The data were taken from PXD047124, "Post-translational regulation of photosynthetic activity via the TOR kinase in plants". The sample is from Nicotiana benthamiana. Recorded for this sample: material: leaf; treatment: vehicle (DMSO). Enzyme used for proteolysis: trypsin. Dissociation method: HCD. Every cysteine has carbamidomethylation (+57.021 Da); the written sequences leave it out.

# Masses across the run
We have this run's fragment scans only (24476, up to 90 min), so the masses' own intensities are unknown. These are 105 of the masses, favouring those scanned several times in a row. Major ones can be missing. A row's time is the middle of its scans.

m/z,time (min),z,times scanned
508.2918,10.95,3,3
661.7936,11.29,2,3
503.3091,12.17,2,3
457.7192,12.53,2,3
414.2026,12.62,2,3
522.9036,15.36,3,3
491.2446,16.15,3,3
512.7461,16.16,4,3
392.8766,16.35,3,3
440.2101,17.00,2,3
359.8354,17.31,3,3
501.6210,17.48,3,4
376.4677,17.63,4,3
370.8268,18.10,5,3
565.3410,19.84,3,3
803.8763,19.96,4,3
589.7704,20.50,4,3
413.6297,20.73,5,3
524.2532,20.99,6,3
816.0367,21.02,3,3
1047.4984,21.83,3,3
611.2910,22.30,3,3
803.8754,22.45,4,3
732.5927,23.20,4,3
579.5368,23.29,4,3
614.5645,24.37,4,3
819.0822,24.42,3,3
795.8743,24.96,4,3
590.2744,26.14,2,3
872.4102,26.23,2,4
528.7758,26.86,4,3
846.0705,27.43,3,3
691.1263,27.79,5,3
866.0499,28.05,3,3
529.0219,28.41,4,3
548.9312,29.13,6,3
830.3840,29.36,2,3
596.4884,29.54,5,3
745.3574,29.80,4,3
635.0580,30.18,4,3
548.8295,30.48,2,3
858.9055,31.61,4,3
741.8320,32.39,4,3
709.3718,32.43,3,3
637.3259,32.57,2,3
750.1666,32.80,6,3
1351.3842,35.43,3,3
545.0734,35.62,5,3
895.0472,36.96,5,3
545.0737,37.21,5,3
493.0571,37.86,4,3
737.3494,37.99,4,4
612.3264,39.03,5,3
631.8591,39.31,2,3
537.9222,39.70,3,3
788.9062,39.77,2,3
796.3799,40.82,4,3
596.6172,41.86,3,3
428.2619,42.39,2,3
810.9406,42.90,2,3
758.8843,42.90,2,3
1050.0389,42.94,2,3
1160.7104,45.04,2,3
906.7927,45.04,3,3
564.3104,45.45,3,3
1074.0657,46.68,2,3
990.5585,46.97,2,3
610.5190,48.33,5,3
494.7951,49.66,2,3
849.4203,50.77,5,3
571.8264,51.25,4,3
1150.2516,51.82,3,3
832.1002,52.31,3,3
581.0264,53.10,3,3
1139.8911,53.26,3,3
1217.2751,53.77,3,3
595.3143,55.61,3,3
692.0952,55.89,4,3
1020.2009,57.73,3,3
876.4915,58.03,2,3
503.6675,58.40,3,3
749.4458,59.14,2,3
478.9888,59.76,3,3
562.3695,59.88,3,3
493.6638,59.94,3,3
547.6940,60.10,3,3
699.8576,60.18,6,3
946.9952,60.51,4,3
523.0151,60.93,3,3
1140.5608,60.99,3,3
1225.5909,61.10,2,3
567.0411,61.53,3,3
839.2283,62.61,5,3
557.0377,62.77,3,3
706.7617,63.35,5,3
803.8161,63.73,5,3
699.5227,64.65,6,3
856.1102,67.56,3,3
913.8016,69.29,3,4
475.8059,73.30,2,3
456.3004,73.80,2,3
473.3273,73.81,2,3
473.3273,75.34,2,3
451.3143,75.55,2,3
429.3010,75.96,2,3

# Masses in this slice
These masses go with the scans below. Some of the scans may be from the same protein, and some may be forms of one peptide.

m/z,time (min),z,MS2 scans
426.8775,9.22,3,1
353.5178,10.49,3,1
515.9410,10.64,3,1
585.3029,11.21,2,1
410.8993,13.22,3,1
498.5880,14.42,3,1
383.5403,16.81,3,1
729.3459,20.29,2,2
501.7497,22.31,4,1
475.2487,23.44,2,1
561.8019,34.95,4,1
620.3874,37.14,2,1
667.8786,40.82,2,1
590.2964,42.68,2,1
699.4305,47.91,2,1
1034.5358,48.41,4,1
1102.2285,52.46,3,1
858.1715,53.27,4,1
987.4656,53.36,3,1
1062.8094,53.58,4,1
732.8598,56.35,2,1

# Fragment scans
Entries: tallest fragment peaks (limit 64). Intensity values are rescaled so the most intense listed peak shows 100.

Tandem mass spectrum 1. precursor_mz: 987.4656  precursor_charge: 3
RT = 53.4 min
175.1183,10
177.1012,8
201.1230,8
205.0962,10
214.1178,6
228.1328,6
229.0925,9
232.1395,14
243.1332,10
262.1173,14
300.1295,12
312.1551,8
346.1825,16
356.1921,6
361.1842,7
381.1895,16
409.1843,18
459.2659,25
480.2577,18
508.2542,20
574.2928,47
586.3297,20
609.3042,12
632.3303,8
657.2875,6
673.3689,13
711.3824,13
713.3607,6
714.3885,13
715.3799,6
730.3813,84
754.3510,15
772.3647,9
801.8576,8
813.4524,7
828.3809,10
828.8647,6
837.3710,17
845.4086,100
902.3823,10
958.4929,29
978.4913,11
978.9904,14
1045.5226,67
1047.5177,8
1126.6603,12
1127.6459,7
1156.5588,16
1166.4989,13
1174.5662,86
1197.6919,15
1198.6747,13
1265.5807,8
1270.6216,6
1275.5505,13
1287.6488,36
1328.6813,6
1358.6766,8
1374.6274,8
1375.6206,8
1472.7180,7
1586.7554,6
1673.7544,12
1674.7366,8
Fragment ions: {"y(1)": 175.12, "a(2)": 177.10, "int VT": 201.12, "b(2)": 205.10, "int VN": 214.12, "int LN": 228.13, "int NN": 229.09, "y(2)": 232.14, "int IE": 243.13, "b(3)": 262.12, "int NNA": 300.13, "y(3)": 346.18, "a(4)": 381.19, "b(4)": 409.18, "y(4)": 459.27, "a(5)": 480.26, "b(5)": 508.25, "y(5)": 574.29, "b(6)": 609.30, "y(7)-NH3": 713.36, "y(7)": 730.38, "b(7)-H2O": 754.35, "b(7)": 772.36, "y(8)-NH3": 828.38, "y(8)": 845.41, "y(9)": 958.49, "y(10)": 1045.52, "y(11)-H2O": 1156.56, "y(11)": 1174.57, "y(12)-NH3": 1270.62, "b(12)": 1275.55, "y(12)": 1287.65, "y(13)": 1358.68, "b(13)": 1374.63, "b(13) 13C": 1375.62, "y(14)": 1472.72}
Top candidate: GFGFVTYSSAEEVNNAIESLDGVDLNGR, very strong

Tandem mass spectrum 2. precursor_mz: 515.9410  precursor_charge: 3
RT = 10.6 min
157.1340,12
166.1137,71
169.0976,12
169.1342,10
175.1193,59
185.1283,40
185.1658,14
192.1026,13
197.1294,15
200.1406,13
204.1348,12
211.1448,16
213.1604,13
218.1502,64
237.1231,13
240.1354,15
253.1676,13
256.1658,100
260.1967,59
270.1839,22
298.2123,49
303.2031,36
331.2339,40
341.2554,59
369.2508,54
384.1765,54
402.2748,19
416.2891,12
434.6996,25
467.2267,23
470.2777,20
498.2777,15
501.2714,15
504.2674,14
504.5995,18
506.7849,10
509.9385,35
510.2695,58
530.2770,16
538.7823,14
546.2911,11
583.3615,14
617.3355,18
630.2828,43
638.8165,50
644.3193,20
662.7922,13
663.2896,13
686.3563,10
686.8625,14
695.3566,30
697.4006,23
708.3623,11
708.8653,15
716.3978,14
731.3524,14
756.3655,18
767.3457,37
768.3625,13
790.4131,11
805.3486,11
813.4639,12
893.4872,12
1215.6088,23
Fragment ions: {"y(2)++": 166.11, "y(1)": 175.12, "b(2)-NH3": 253.17, "b(4)": 470.28, "p-H2O+++": 509.94, "p-NH3+++": 510.27, "y(4)-NH3": 530.28, "y(9)++": 538.78, "b(5)": 583.36, "y(11)++": 638.82, "y(5)-NH3": 644.32, "b(12)++": 686.36, "b(12)++ 13C": 686.86, "b(6)": 697.40, "y(12)-NH3++": 708.36, "y(12)-NH3++ 13C": 708.87, "y(6)-NH3": 731.35, "b(11)": 1215.61}
Top candidate: LRAELNTSNSERR, very strong

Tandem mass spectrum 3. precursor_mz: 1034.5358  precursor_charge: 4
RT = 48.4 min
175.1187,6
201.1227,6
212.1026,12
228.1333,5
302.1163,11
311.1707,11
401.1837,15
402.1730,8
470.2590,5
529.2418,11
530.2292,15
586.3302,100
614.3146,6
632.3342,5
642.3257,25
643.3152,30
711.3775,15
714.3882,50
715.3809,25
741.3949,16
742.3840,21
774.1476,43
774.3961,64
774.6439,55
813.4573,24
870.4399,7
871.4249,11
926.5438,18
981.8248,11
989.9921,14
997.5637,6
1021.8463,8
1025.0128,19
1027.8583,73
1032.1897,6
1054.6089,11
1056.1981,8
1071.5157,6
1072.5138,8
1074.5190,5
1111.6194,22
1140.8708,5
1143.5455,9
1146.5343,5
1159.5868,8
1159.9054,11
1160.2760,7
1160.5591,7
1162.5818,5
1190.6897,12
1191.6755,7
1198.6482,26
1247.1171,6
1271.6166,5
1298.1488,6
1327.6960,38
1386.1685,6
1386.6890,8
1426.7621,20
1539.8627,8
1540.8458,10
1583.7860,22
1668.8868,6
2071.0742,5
Fragment ions: nothing assigned
Top candidate: unknown

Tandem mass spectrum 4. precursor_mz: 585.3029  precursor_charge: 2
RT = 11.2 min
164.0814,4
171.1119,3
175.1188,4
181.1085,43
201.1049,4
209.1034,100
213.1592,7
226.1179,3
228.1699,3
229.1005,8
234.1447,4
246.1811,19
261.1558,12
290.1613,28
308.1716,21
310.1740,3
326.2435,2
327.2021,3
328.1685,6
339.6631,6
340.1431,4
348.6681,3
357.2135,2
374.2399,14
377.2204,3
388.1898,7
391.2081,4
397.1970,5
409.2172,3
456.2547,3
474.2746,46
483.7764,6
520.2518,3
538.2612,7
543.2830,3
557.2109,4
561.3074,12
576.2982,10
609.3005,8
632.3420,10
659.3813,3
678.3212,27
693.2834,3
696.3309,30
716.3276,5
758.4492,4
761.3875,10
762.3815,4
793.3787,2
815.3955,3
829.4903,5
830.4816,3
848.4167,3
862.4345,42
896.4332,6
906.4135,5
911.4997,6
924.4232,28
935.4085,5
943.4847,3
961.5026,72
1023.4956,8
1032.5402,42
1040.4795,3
Fragment ions: {"y(1)": 175.12, "y(6)-H2O++": 339.66, "y(6)++": 348.67, "int VVSA": 357.21, "b(4)": 474.27, "y(4)-H2O": 520.25, "y(4)": 538.26, "b(5)": 561.31, "p-H2O++": 576.30, "y(5)": 609.30, "b(6)": 632.34, "y(6)-H2O": 678.32, "y(6)": 696.33, "b(8)": 848.42, "y(9)-H2O": 1023.50}
Top candidate: KM(ox)VVSASEFR, moderate / KM(ox)VVSAESFR, very weak

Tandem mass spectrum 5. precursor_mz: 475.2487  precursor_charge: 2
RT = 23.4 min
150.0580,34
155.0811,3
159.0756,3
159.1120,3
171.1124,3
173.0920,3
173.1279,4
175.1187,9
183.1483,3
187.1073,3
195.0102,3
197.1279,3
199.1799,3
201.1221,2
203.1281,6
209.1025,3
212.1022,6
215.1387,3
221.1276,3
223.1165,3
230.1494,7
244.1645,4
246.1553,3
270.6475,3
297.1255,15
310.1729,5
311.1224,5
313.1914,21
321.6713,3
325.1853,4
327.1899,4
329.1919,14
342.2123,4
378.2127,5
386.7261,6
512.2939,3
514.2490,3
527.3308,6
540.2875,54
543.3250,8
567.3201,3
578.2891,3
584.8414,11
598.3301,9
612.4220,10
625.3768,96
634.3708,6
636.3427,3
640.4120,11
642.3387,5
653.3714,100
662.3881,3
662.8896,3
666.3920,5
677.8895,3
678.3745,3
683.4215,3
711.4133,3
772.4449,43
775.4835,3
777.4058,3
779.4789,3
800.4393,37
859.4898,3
Fragment ions: {"y(1)": 150.06, "b(2)-H2O": 155.08, "b(2)": 173.09, "int PN": 212.10, "b(5)++": 270.65, "y(2)": 297.13, "int PNL": 325.19, "b(6)++": 327.19, "b(3)": 329.19, "a(5)": 512.29, "b(5)": 540.29, "a(6)": 625.38, "b(6)-NH3": 636.34, "b(6)": 653.37, "a(7)": 772.44, "y(6)": 777.41, "b(7)": 800.44}
Top candidate: ATRPNLFM, very strong

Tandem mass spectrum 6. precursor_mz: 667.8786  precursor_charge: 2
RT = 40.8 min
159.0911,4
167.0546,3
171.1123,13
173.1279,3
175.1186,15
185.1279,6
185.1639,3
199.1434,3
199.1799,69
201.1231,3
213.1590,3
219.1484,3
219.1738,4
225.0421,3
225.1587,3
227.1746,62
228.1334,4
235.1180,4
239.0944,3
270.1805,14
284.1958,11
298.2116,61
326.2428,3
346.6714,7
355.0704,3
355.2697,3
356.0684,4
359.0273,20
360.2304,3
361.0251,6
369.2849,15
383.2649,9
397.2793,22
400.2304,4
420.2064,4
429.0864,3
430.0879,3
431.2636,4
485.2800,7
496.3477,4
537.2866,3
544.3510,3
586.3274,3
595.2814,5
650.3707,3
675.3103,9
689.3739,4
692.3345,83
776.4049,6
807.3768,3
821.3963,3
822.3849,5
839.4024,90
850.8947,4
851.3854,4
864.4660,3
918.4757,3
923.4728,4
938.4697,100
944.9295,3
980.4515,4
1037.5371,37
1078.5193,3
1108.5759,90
Fragment ions: {"int AV": 171.11, "y(1)": 175.12, "int IA": 185.13, "int VV": 199.14, "a(2)": 199.18, "b(2)": 227.17, "int AVV": 270.18, "int IAV": 284.20, "b(3)": 298.21, "y(6)++": 346.67, "a(4)": 369.28, "int IAVV": 383.26, "b(4)": 397.28, "y(7)++": 420.21, "b(5)": 496.35, "y(5)": 595.28, "y(6)-NH3": 675.31, "y(6)": 692.33, "y(7)-H2O": 821.40, "y(7)": 839.40, "y(8)": 938.47, "y(9)": 1037.54, "y(10)": 1108.58}
Top candidate: LIAVVFPSFGER, very strong

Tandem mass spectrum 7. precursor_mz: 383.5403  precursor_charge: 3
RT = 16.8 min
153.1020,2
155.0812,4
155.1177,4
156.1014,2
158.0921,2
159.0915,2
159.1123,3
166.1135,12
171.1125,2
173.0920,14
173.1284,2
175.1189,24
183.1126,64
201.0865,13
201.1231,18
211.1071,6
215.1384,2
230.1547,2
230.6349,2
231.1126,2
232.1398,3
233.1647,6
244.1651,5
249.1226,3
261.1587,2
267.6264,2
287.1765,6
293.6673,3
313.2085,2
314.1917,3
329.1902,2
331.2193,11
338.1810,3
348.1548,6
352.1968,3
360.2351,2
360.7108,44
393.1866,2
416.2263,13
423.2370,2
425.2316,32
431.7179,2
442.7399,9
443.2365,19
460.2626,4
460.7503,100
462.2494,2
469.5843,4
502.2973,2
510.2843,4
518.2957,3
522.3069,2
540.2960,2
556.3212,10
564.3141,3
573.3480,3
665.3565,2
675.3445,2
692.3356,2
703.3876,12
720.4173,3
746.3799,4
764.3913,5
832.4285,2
Fragment ions: {"y(1)-NH3": 158.09, "y(2)++": 166.11, "int VA": 171.11, "int AE-CO": 173.09, "y(1)": 175.12, "int AE": 201.09, "a(2)": 201.12, "b(2)-H2O": 211.11, "y(3)++": 230.63, "int FI-CO": 233.16, "int FI": 261.16, "y(4)++": 287.18, "y(2)-H2O": 313.21, "y(2)-NH3": 314.19, "y(2)": 331.22, "int AEF": 348.15, "y(5)-NH3++": 352.20, "y(5)++": 360.71, "y(6)-H2O++": 416.23, "y(6)++": 425.23, "y(3)-NH3": 443.24, "y(3)": 460.26, "y(7)++": 460.75, "y(8)++": 510.28, "y(4)-NH3": 556.32, "y(4)": 573.35, "y(5)-NH3": 703.39, "y(5)": 720.42, "y(6)-NH3": 832.43}
Top candidate: EVAEFIERR, very strong

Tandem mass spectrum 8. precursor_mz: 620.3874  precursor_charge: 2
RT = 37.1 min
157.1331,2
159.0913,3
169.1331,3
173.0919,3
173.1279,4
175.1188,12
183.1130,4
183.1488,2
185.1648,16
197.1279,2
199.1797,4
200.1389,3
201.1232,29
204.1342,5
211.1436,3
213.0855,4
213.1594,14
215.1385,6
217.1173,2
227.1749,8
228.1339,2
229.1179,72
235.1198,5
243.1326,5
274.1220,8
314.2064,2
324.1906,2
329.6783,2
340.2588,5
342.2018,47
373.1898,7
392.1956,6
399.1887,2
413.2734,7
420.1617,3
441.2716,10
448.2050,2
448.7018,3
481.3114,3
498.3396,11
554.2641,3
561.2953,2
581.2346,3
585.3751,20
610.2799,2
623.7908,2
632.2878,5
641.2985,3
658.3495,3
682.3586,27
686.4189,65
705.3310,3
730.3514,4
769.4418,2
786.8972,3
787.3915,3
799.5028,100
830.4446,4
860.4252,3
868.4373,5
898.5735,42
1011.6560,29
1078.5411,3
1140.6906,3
Fragment ions: {"y(1)": 175.12, "int PL-CO": 183.15, "int LV-CO": 185.16, "int IT-H2O": 197.13, "int LL-CO": 199.18, "a(2)": 201.12, "int PL": 211.14, "int LV": 213.16, "int IT": 215.14, "int LL": 227.17, "b(2)": 229.12, "int EL": 243.13, "a(3)": 314.21, "b(3)-H2O": 324.19, "b(3)": 342.20, "a(4)": 413.27, "b(4)": 441.27, "y(4)-NH3": 481.31, "y(4)": 498.34, "y(5)": 585.38, "y(6)": 686.42, "y(7)": 799.50, "y(8)": 898.57, "y(9)": 1011.66, "y(10)": 1140.69}
Top candidate: VELVITSPLLR, very strong

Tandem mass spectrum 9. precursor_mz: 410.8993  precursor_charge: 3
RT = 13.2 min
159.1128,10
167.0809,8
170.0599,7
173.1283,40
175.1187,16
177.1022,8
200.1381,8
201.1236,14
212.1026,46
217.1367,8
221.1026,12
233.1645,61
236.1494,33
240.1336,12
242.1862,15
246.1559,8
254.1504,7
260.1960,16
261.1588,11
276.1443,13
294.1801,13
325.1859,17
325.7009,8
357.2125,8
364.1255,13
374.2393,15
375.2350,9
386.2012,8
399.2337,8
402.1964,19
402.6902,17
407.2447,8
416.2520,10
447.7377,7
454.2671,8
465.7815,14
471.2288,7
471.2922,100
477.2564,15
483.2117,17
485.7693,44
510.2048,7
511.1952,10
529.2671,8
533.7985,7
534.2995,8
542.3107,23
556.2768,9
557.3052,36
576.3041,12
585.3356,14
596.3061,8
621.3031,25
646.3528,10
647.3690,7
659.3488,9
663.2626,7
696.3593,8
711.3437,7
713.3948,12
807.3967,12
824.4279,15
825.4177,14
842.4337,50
Fragment ions: {"int NP": 212.10, "a(2)": 233.16, "y(4)++": 236.15, "y(2)-H2O": 242.19, "y(2)": 260.20, "b(2)": 261.16, "int PNI": 325.19, "y(3)-NH3": 357.21, "y(3)": 374.24, "int KEQ": 386.20, "y(4)-NH3": 454.27, "y(4)": 471.29, "y(8)-NH3++": 477.26, "y(8)++": 485.77, "y(9)-NH3++": 533.80, "y(9)-NH3++ 13C": 534.30, "y(9)++": 542.31, "y(5)": 585.34, "b(5)": 646.35, "y(6)-NH3": 696.36, "y(6)": 713.39, "y(7)-H2O": 824.43, "y(7)-NH3": 825.42, "y(7)": 842.43}
Top candidate: FLKEQNPNIK, very strong

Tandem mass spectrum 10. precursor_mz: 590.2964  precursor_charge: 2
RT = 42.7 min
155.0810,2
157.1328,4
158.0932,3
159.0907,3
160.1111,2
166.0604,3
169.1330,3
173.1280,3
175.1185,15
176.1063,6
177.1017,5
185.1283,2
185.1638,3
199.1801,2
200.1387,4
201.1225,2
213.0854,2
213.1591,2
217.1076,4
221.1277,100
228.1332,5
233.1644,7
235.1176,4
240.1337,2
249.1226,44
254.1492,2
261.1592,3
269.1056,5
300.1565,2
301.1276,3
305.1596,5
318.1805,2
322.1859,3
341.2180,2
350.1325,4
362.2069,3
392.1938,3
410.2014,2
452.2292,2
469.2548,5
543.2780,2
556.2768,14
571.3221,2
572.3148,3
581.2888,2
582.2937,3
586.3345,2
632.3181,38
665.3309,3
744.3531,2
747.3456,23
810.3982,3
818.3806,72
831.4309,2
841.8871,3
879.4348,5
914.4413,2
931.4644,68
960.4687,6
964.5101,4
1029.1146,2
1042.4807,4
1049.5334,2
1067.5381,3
Fragment ions: {"int IA-CO": 157.13, "y(1)-NH3": 158.09, "y(1)": 175.12, "int IA": 185.13, "a(2)": 221.13, "int FI-CO": 233.16, "b(2)": 249.12, "int FI": 261.16, "int IAD": 300.16, "y(2)-NH3": 305.16, "y(2)": 322.19, "int ADY": 350.13, "b(3)": 362.21, "y(3)-NH3": 452.23, "y(3)": 469.25, "p-H2O++": 581.29, "y(4)": 632.32, "y(5)": 747.35, "y(6)": 818.38, "y(7)-NH3": 914.44, "y(7)": 931.46}
Top candidate: TFIADYFFR, very strong

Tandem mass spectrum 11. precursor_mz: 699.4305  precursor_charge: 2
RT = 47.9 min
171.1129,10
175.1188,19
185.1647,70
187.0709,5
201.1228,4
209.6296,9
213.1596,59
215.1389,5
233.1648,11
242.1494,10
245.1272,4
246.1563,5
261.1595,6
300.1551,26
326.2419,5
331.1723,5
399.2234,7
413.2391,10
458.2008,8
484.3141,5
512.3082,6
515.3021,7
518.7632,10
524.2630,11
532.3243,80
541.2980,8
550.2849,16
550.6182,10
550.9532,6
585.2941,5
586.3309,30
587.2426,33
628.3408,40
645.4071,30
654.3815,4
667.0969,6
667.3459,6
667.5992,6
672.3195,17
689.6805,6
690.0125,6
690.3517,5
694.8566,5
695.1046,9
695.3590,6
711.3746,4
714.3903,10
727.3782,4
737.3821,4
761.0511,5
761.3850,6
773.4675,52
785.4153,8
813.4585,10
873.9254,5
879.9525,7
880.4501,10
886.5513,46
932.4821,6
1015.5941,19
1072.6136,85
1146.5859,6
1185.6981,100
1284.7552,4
Fragment ions: {"int LG": 171.11, "y(1)": 175.12, "a(2)": 185.16, "int GE": 187.07, "b(2)": 213.16, "int FI-CO": 233.16, "int LQ": 242.15, "int PF": 245.13, "int FI": 261.16, "int LGE": 300.16, "b(3)": 326.24, "int VLGE": 399.22, "int LGEL": 413.24, "a(5)": 484.31, "b(5)": 512.31, "y(4)-NH3": 515.30, "y(4)": 532.32, "y(5)": 645.41, "y(6)": 773.47, "y(7)": 886.55, "y(8)": 1015.59, "y(9)": 1072.61, "y(10)": 1185.70, "y(11)": 1284.76}
Top candidate: IVLGELQLPFIR, moderate

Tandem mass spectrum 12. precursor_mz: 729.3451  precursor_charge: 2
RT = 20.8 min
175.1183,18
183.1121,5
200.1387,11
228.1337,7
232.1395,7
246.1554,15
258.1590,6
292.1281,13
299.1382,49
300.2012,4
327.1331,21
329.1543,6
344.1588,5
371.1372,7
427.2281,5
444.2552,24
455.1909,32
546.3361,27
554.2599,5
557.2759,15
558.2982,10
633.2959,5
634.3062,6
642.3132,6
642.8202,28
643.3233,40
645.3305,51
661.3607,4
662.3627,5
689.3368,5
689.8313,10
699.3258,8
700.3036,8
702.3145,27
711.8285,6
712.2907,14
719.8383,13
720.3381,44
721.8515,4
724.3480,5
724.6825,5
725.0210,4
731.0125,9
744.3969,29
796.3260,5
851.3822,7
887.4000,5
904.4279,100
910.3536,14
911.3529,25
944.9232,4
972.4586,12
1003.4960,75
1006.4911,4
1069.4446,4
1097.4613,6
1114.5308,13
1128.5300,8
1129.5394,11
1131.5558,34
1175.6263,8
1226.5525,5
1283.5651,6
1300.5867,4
Fragment ions: {"y(1)": 175.12, "int QV-CO": 200.14, "int QV": 228.13, "y(2)": 246.16, "int YQ": 292.13, "a(2)": 299.14, "b(2)": 327.13, "y(4)-NH3": 427.23, "y(4)": 444.26, "b(3)": 455.19, "b(4)": 554.26, "y(10)-H2O++": 557.28, "y(5)": 558.30, "y(6)": 645.33, "p-H2O++": 720.34, "y(7)": 744.40, "b(6)-NH3": 796.33, "y(8)-NH3": 887.40, "y(8)": 904.43, "y(9)": 1003.50, "y(10)-NH3": 1114.53, "y(10)": 1131.56, "b(11)": 1283.57}
Top candidate: YYQVCVSNPTAR, very strong

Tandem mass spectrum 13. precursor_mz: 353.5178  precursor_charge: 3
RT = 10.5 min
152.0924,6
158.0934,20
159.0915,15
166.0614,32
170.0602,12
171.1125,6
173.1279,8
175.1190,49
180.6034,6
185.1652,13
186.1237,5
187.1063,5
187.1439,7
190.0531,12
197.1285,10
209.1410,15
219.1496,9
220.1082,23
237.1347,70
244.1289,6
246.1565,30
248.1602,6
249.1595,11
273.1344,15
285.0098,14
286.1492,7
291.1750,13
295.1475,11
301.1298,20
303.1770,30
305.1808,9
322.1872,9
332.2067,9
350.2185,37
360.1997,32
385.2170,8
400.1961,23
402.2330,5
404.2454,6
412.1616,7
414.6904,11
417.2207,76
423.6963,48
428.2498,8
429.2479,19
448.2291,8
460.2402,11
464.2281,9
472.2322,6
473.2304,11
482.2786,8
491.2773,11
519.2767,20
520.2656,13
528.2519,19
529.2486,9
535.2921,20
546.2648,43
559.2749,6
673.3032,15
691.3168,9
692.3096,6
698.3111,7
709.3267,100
Fragment ions: {"y(3)++": 152.09, "y(1)-NH3": 158.09, "y(1)": 175.12, "y(4)++": 180.60, "a(2)": 185.17, "int VH-CO": 209.14, "int VH": 237.13, "y(2)": 246.16, "int HY-CO": 273.13, "y(3)-NH3": 286.15, "int HY": 301.13, "y(3)": 303.18, "b(3)-H2O": 332.21, "b(3)": 350.22, "y(4)": 360.20, "y(5)-NH3": 400.20, "y(8)-H2O++": 414.69, "y(5)": 417.22, "y(8)++": 423.70, "y(9)-H2O++": 464.23, "y(9)++": 473.23, "y(6)-H2O": 528.25, "y(6)": 546.26, "y(7)-H2O": 691.32, "y(7)": 709.33}
Top candidate: LVHYEGGGAR, very strong

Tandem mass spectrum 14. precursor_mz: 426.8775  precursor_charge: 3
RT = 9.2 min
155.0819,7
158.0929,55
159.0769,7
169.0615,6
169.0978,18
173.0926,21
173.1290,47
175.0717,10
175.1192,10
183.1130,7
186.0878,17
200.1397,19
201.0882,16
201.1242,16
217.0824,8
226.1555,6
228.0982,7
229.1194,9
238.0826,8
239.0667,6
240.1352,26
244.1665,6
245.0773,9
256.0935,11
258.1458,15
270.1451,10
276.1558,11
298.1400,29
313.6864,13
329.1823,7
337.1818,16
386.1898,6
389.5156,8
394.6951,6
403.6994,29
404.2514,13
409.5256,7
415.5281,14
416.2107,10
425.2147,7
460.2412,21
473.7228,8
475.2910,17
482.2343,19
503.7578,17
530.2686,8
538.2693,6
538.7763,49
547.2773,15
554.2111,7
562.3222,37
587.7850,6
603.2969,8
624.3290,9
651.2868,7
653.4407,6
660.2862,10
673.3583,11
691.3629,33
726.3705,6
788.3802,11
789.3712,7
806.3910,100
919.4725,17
Fragment ions: {"y(1)-NH3": 158.09, "a(2)": 173.09, "y(1)": 175.12, "b(2)": 201.09, "int LNT": 329.18, "y(7)-H2O++": 416.21, "y(7)++": 425.21, "y(8)-NH3++": 473.72, "y(8)++": 482.23, "y(4)-NH3": 530.27, "y(9)++": 538.78, "y(10)++": 603.30}
Top candidate: AELNTSNSERR as its M+2 isotope, strong

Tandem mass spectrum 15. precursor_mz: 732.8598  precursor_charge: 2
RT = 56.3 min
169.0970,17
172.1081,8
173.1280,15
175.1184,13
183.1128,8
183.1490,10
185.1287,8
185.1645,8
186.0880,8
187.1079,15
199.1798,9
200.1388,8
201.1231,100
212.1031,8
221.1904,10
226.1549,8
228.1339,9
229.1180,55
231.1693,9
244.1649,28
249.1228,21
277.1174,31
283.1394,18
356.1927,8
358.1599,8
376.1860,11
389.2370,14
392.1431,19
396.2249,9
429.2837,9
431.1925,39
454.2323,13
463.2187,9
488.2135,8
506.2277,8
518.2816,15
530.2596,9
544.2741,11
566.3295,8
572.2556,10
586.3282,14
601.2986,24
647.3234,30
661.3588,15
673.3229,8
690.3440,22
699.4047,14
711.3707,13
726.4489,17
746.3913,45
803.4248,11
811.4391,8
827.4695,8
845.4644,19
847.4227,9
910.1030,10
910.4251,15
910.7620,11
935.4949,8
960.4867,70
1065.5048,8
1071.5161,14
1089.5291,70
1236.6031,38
Fragment ions: {"a(2)": 201.12, "b(2)": 229.12, "int FE-CO": 249.12, "int FE": 277.12, "int VEE": 358.16, "b(3)": 376.19, "y(3)": 389.24, "int FED": 392.14, "y(4)": 518.28, "y(5)": 647.32, "y(6)": 746.39, "y(7)": 845.46, "y(8)": 960.49, "y(9)-H2O": 1071.52, "y(9)": 1089.53, "y(10)": 1236.60}
Top candidate: DLFEDVVEELEK, very strong

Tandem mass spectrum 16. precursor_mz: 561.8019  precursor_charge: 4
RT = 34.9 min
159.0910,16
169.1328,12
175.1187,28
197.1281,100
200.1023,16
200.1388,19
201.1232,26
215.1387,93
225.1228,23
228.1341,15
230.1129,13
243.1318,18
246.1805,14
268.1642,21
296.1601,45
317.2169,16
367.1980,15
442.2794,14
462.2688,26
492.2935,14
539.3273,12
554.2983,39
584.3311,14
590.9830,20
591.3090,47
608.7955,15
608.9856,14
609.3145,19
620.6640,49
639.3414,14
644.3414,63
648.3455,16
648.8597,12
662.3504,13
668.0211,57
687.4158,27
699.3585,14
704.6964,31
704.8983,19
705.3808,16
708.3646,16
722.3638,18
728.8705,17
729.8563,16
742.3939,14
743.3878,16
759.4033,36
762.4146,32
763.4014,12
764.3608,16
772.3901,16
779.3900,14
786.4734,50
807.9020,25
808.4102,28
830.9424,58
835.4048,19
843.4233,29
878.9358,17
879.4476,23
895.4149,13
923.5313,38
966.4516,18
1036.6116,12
Fragment ions: {"int AQ": 200.10, "int VQ-CO": 200.14, "a(2)": 215.14, "b(2)-H2O": 225.12, "int VQ": 228.13, "b(2)": 243.13, "y(2)": 246.18, "b(3)-H2O": 296.16, "y(3)": 317.22, "b(4)-H2O": 367.20, "y(8)++": 462.27, "y(14)+++": 554.30, "y(10)++": 584.33, "y(16)+++": 620.66, "y(17)+++": 644.34, "y(18)+++": 668.02, "y(12)++": 704.90, "b(13)++": 729.86, "y(13)++": 762.41, "b(14)++": 779.39, "y(7)": 786.47, "y(14)++": 830.94, "b(15)++": 843.42, "y(8)": 923.53, "y(9)": 1036.61}
Top candidate: ELAAAQHDLQMLHVQIEAVK, very strong

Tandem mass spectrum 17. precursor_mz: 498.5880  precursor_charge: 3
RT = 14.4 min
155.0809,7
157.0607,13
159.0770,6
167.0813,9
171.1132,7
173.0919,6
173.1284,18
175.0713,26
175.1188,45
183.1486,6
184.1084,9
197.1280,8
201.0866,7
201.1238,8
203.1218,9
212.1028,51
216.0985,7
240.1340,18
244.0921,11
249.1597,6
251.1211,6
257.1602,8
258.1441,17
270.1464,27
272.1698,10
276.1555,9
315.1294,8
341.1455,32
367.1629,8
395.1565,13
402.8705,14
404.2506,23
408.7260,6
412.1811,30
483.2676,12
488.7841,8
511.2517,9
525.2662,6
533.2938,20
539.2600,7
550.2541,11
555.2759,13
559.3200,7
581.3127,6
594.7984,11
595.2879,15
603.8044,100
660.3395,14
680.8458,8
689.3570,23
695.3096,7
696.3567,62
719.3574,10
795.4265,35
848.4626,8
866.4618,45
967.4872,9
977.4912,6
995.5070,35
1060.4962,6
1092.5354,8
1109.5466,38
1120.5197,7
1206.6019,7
Fragment ions: {"b(2)-H2O": 157.06, "int AV": 171.11, "int EA-CO": 173.09, "int SL-CO": 173.13, "b(2)": 175.07, "int PN-CO": 184.11, "int EA": 201.09, "int SL": 201.12, "int PN": 212.10, "int NE-CO": 216.10, "int NE": 244.09, "y(2)-H2O": 258.14, "b(3)-H2O": 270.15, "y(2)": 276.16, "int NEA": 315.13, "int PNE": 341.15, "y(10)+++": 402.87, "y(3)": 404.25, "int PNEA": 412.18, "int PNEAV": 511.25, "y(4)": 533.29, "int YEKE": 550.25, "y(9)++": 555.28, "y(10)-H2O++": 594.80, "y(10)-NH3++": 595.29, "y(10)++": 603.80, "y(11)++": 660.34, "y(5)": 696.36, "y(6)": 795.43, "y(7)": 866.46, "y(8)-H2O": 977.49, "y(8)": 995.51, "y(9)": 1109.55, "y(10)": 1206.60}
Top candidate: SSLPNEAVYEKEK, very strong

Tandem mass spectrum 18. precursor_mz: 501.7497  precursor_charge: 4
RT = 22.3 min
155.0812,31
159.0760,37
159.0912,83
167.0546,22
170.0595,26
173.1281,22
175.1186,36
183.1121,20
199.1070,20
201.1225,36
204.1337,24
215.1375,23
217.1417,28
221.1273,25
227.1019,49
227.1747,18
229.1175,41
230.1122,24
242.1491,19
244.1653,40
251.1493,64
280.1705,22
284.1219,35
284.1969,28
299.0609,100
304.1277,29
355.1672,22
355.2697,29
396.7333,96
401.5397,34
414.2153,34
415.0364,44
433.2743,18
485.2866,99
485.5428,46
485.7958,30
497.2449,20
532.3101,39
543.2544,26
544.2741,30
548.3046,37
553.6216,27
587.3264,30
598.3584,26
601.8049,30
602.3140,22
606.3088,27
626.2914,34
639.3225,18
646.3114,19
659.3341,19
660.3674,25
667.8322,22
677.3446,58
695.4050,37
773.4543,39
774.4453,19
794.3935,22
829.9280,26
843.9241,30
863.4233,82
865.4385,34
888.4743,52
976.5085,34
Fragment ions: {"imm W": 159.09, "y(2)": 204.13, "y(4)++": 217.14, "b(2)": 251.15, "int GPE": 284.12, "y(10)+++": 401.54, "b(3)": 414.22, "y(4)": 433.27, "p-H2O++++": 497.24, "b(4)": 543.25, "y(9)-H2O++": 544.27, "y(5)": 548.30, "y(10)++": 601.80, "b(5)-H2O": 626.29, "y(6)-H2O": 659.33, "y(6)": 677.34, "y(7)": 863.42, "y(8)": 976.51}
Top candidate: IHYETTGPEIWEDTKGK, very strong

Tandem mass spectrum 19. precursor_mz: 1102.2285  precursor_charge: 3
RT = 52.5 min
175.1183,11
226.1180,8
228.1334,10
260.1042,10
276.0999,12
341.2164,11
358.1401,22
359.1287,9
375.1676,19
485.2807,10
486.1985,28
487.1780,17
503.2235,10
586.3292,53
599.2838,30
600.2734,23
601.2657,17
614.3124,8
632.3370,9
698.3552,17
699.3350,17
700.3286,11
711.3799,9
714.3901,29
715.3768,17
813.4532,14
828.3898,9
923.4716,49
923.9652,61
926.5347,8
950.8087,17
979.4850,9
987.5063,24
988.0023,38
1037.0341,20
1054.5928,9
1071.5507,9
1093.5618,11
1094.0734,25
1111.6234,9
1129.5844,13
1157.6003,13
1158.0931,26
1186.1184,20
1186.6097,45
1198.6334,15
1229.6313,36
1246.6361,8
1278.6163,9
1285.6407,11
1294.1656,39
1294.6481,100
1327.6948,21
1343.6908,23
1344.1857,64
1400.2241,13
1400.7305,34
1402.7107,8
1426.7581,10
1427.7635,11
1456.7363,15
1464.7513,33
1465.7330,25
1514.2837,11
Fragment ions: nothing assigned
Top candidate: unknown

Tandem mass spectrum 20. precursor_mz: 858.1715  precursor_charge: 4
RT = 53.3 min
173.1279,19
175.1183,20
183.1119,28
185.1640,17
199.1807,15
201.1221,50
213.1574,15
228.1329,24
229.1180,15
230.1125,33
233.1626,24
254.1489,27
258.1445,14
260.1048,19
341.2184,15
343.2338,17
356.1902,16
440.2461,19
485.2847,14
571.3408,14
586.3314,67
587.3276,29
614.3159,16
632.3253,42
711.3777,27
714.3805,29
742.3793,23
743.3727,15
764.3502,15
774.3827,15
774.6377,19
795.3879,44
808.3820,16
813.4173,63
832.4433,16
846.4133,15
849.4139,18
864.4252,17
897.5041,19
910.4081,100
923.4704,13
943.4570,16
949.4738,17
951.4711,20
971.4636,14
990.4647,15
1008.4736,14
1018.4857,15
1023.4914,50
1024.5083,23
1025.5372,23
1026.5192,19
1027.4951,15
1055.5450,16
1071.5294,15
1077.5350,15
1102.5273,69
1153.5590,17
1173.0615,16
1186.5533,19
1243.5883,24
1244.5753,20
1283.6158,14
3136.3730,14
Fragment ions: {"a(2)": 173.13, "b(2)-H2O": 183.11, "b(2)": 201.12, "b(3)-H2O": 254.15, "y(2)-H2O": 258.14, "b(5)-H2O": 440.25, "b(6)": 571.34, "y(5)-H2O": 614.32, "y(5)": 632.33, "y(6)": 795.39, "y(7)": 910.41, "y(8)": 1023.49, "y(18)++": 1102.53, "y(9)": 1186.55}
Top candidate: ISAVSIFFETMPYRLNESTGYIDYDQLEK, strong

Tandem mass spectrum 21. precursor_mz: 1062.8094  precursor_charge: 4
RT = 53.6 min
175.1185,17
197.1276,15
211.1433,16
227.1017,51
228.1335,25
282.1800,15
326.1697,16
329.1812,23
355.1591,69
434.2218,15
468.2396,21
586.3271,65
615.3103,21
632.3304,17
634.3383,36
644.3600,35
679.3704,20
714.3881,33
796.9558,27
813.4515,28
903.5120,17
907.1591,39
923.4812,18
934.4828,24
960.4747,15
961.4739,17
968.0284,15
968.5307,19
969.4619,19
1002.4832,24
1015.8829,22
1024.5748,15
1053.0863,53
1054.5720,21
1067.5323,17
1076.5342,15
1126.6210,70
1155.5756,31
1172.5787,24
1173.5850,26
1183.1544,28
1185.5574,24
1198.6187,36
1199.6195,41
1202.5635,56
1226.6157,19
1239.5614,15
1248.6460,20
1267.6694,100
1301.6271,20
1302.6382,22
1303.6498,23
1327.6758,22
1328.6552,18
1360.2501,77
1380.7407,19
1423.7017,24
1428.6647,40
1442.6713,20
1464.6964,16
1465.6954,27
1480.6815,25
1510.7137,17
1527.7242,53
Fragment ions: {"int VP": 197.13, "int LP": 211.14, "int EP": 227.10, "b(3)": 228.13, "int PEV": 326.17, "int PEQ": 355.16, "int PEQL": 468.24, "int PEQLF": 615.31, "y(12)++": 634.34, "y(15)++": 796.96, "y(17)++": 903.51, "y(25)+++": 907.16, "y(9)": 934.48, "y(18)++": 968.03, "y(18)++ 13C": 968.53, "y(19)++": 1024.57, "y(20)++": 1053.09, "y(21)++": 1126.62, "y(22)++": 1183.15, "b(12)": 1202.56, "y(12)": 1267.67, "y(13)": 1380.74, "b(14)": 1428.66, "b(15)": 1527.72}
Top candidate: LGGAGLDVFENEPEVPEQLFGLENVVLLPHVGSGTVETRK as its M+2 isotope, strong

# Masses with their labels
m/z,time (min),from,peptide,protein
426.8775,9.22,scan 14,AELNTSNSERR as its M+2 isotope,Protein FLX-like 2 (A0A1U7WZN3)
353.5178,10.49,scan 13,LVHYEGGGAR,beta-galactosidase (A0A1S3Z5S0)
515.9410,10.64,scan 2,LRAELNTSNSERR,Protein FLX-like 2 (A0A1U7WZN3)
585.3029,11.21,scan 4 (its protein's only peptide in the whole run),KM(ox)VVSASEFR (uncertain),"F-box/kelch-repeat protein SKIP30 isoform X1 (A0A1U7W4V2), if the peptide is right (rests on one peptide)"
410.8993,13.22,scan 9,FLKEQNPNIK,Cysteine synthase (A0A1U7W303)
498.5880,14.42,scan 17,SSLPNEAVYEKEK,Serine hydroxymethyltransferase (A0A1U7YG19)
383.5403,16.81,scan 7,EVAEFIERR,Glutamate--glyoxylate aminotransferase 2 (A0A1U7VJI5)
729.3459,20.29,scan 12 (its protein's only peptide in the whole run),YYQVCVSNPTAR,"Photosystem II 5 kDa protein, chloroplastic-like (A0A1U7X142) (rests on one peptide)"
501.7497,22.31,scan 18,IHYETTGPEIWEDTKGK,Cysteine synthase (A0A1U7W303)
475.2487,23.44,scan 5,ATRPNLFM,60S ribosomal protein L18a (A0A1U7V5H1)
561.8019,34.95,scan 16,ELAAAQHDLQMLHVQIEAVK,Protein FLX-like 2 (A0A1U7WZN3)
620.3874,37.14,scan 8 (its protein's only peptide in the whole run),VELVITSPLLR,Phosphoglycerate mutase-like protein 1 isoform X1 (A0AC58SBK8) (rests on one peptide)
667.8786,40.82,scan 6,LIAVVFPSFGER,Cysteine synthase (A0A1U7W303)
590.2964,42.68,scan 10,TFIADYFFR,beta-galactosidase (A0A1S3Z5S0)
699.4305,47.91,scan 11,IVLGELQLPFIR (uncertain),-
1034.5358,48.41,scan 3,not assigned,-
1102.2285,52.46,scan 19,not assigned,-
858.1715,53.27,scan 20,ISAVSIFFETMPYRLNESTGYIDYDQLEK,Serine hydroxymethyltransferase (A0A1U7YG19)
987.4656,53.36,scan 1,GFGFVTYSSAEEVNNAIESLDGVDLNGR,"29 kDa ribonucleoprotein A, chloroplastic (Q08935)"
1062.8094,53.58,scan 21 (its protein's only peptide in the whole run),LGGAGLDVFENEPEVPEQLFGLENVVLLPHVGSGTVETRK as its M+2 isotope,Hydroxyphenylpyruvate reductase-like (A0A1U7YCJ1) (rests on one peptide)
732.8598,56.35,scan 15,DLFEDVVEELEK,Pre-mRNA-processing protein 40A isoform X1 (A0A1U7VTP2)

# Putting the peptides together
- Scans 2, 14 and 16: 3 peptides of Protein FLX-like 2 (LOC104228826, A0A1U7WZN3, Nicotiana sylvestris). These scans cover residues 92-111 and 232-244 of its 457 residues.
- Scans 6, 9 and 18: 3 peptides of Cysteine synthase (LOC104219371, A0A1U7W303, Nicotiana sylvestris). These scans cover residues 221-237, 257-266 and 355-366 of its 387 residues.
- Scans 10 and 13: 2 peptides of beta-galactosidase (LOC107783362, A0A1S3Z5S0, Nicotiana tabacum). These scans cover residues 261-269 and 540-549 of its 1111 residues.
- Scans 17 and 20: 2 peptides of Serine hydroxymethyltransferase (LOC104246713, A0A1U7YG19, Nicotiana sylvestris). These scans cover residues 31-43 and 190-218 of its 518 residues.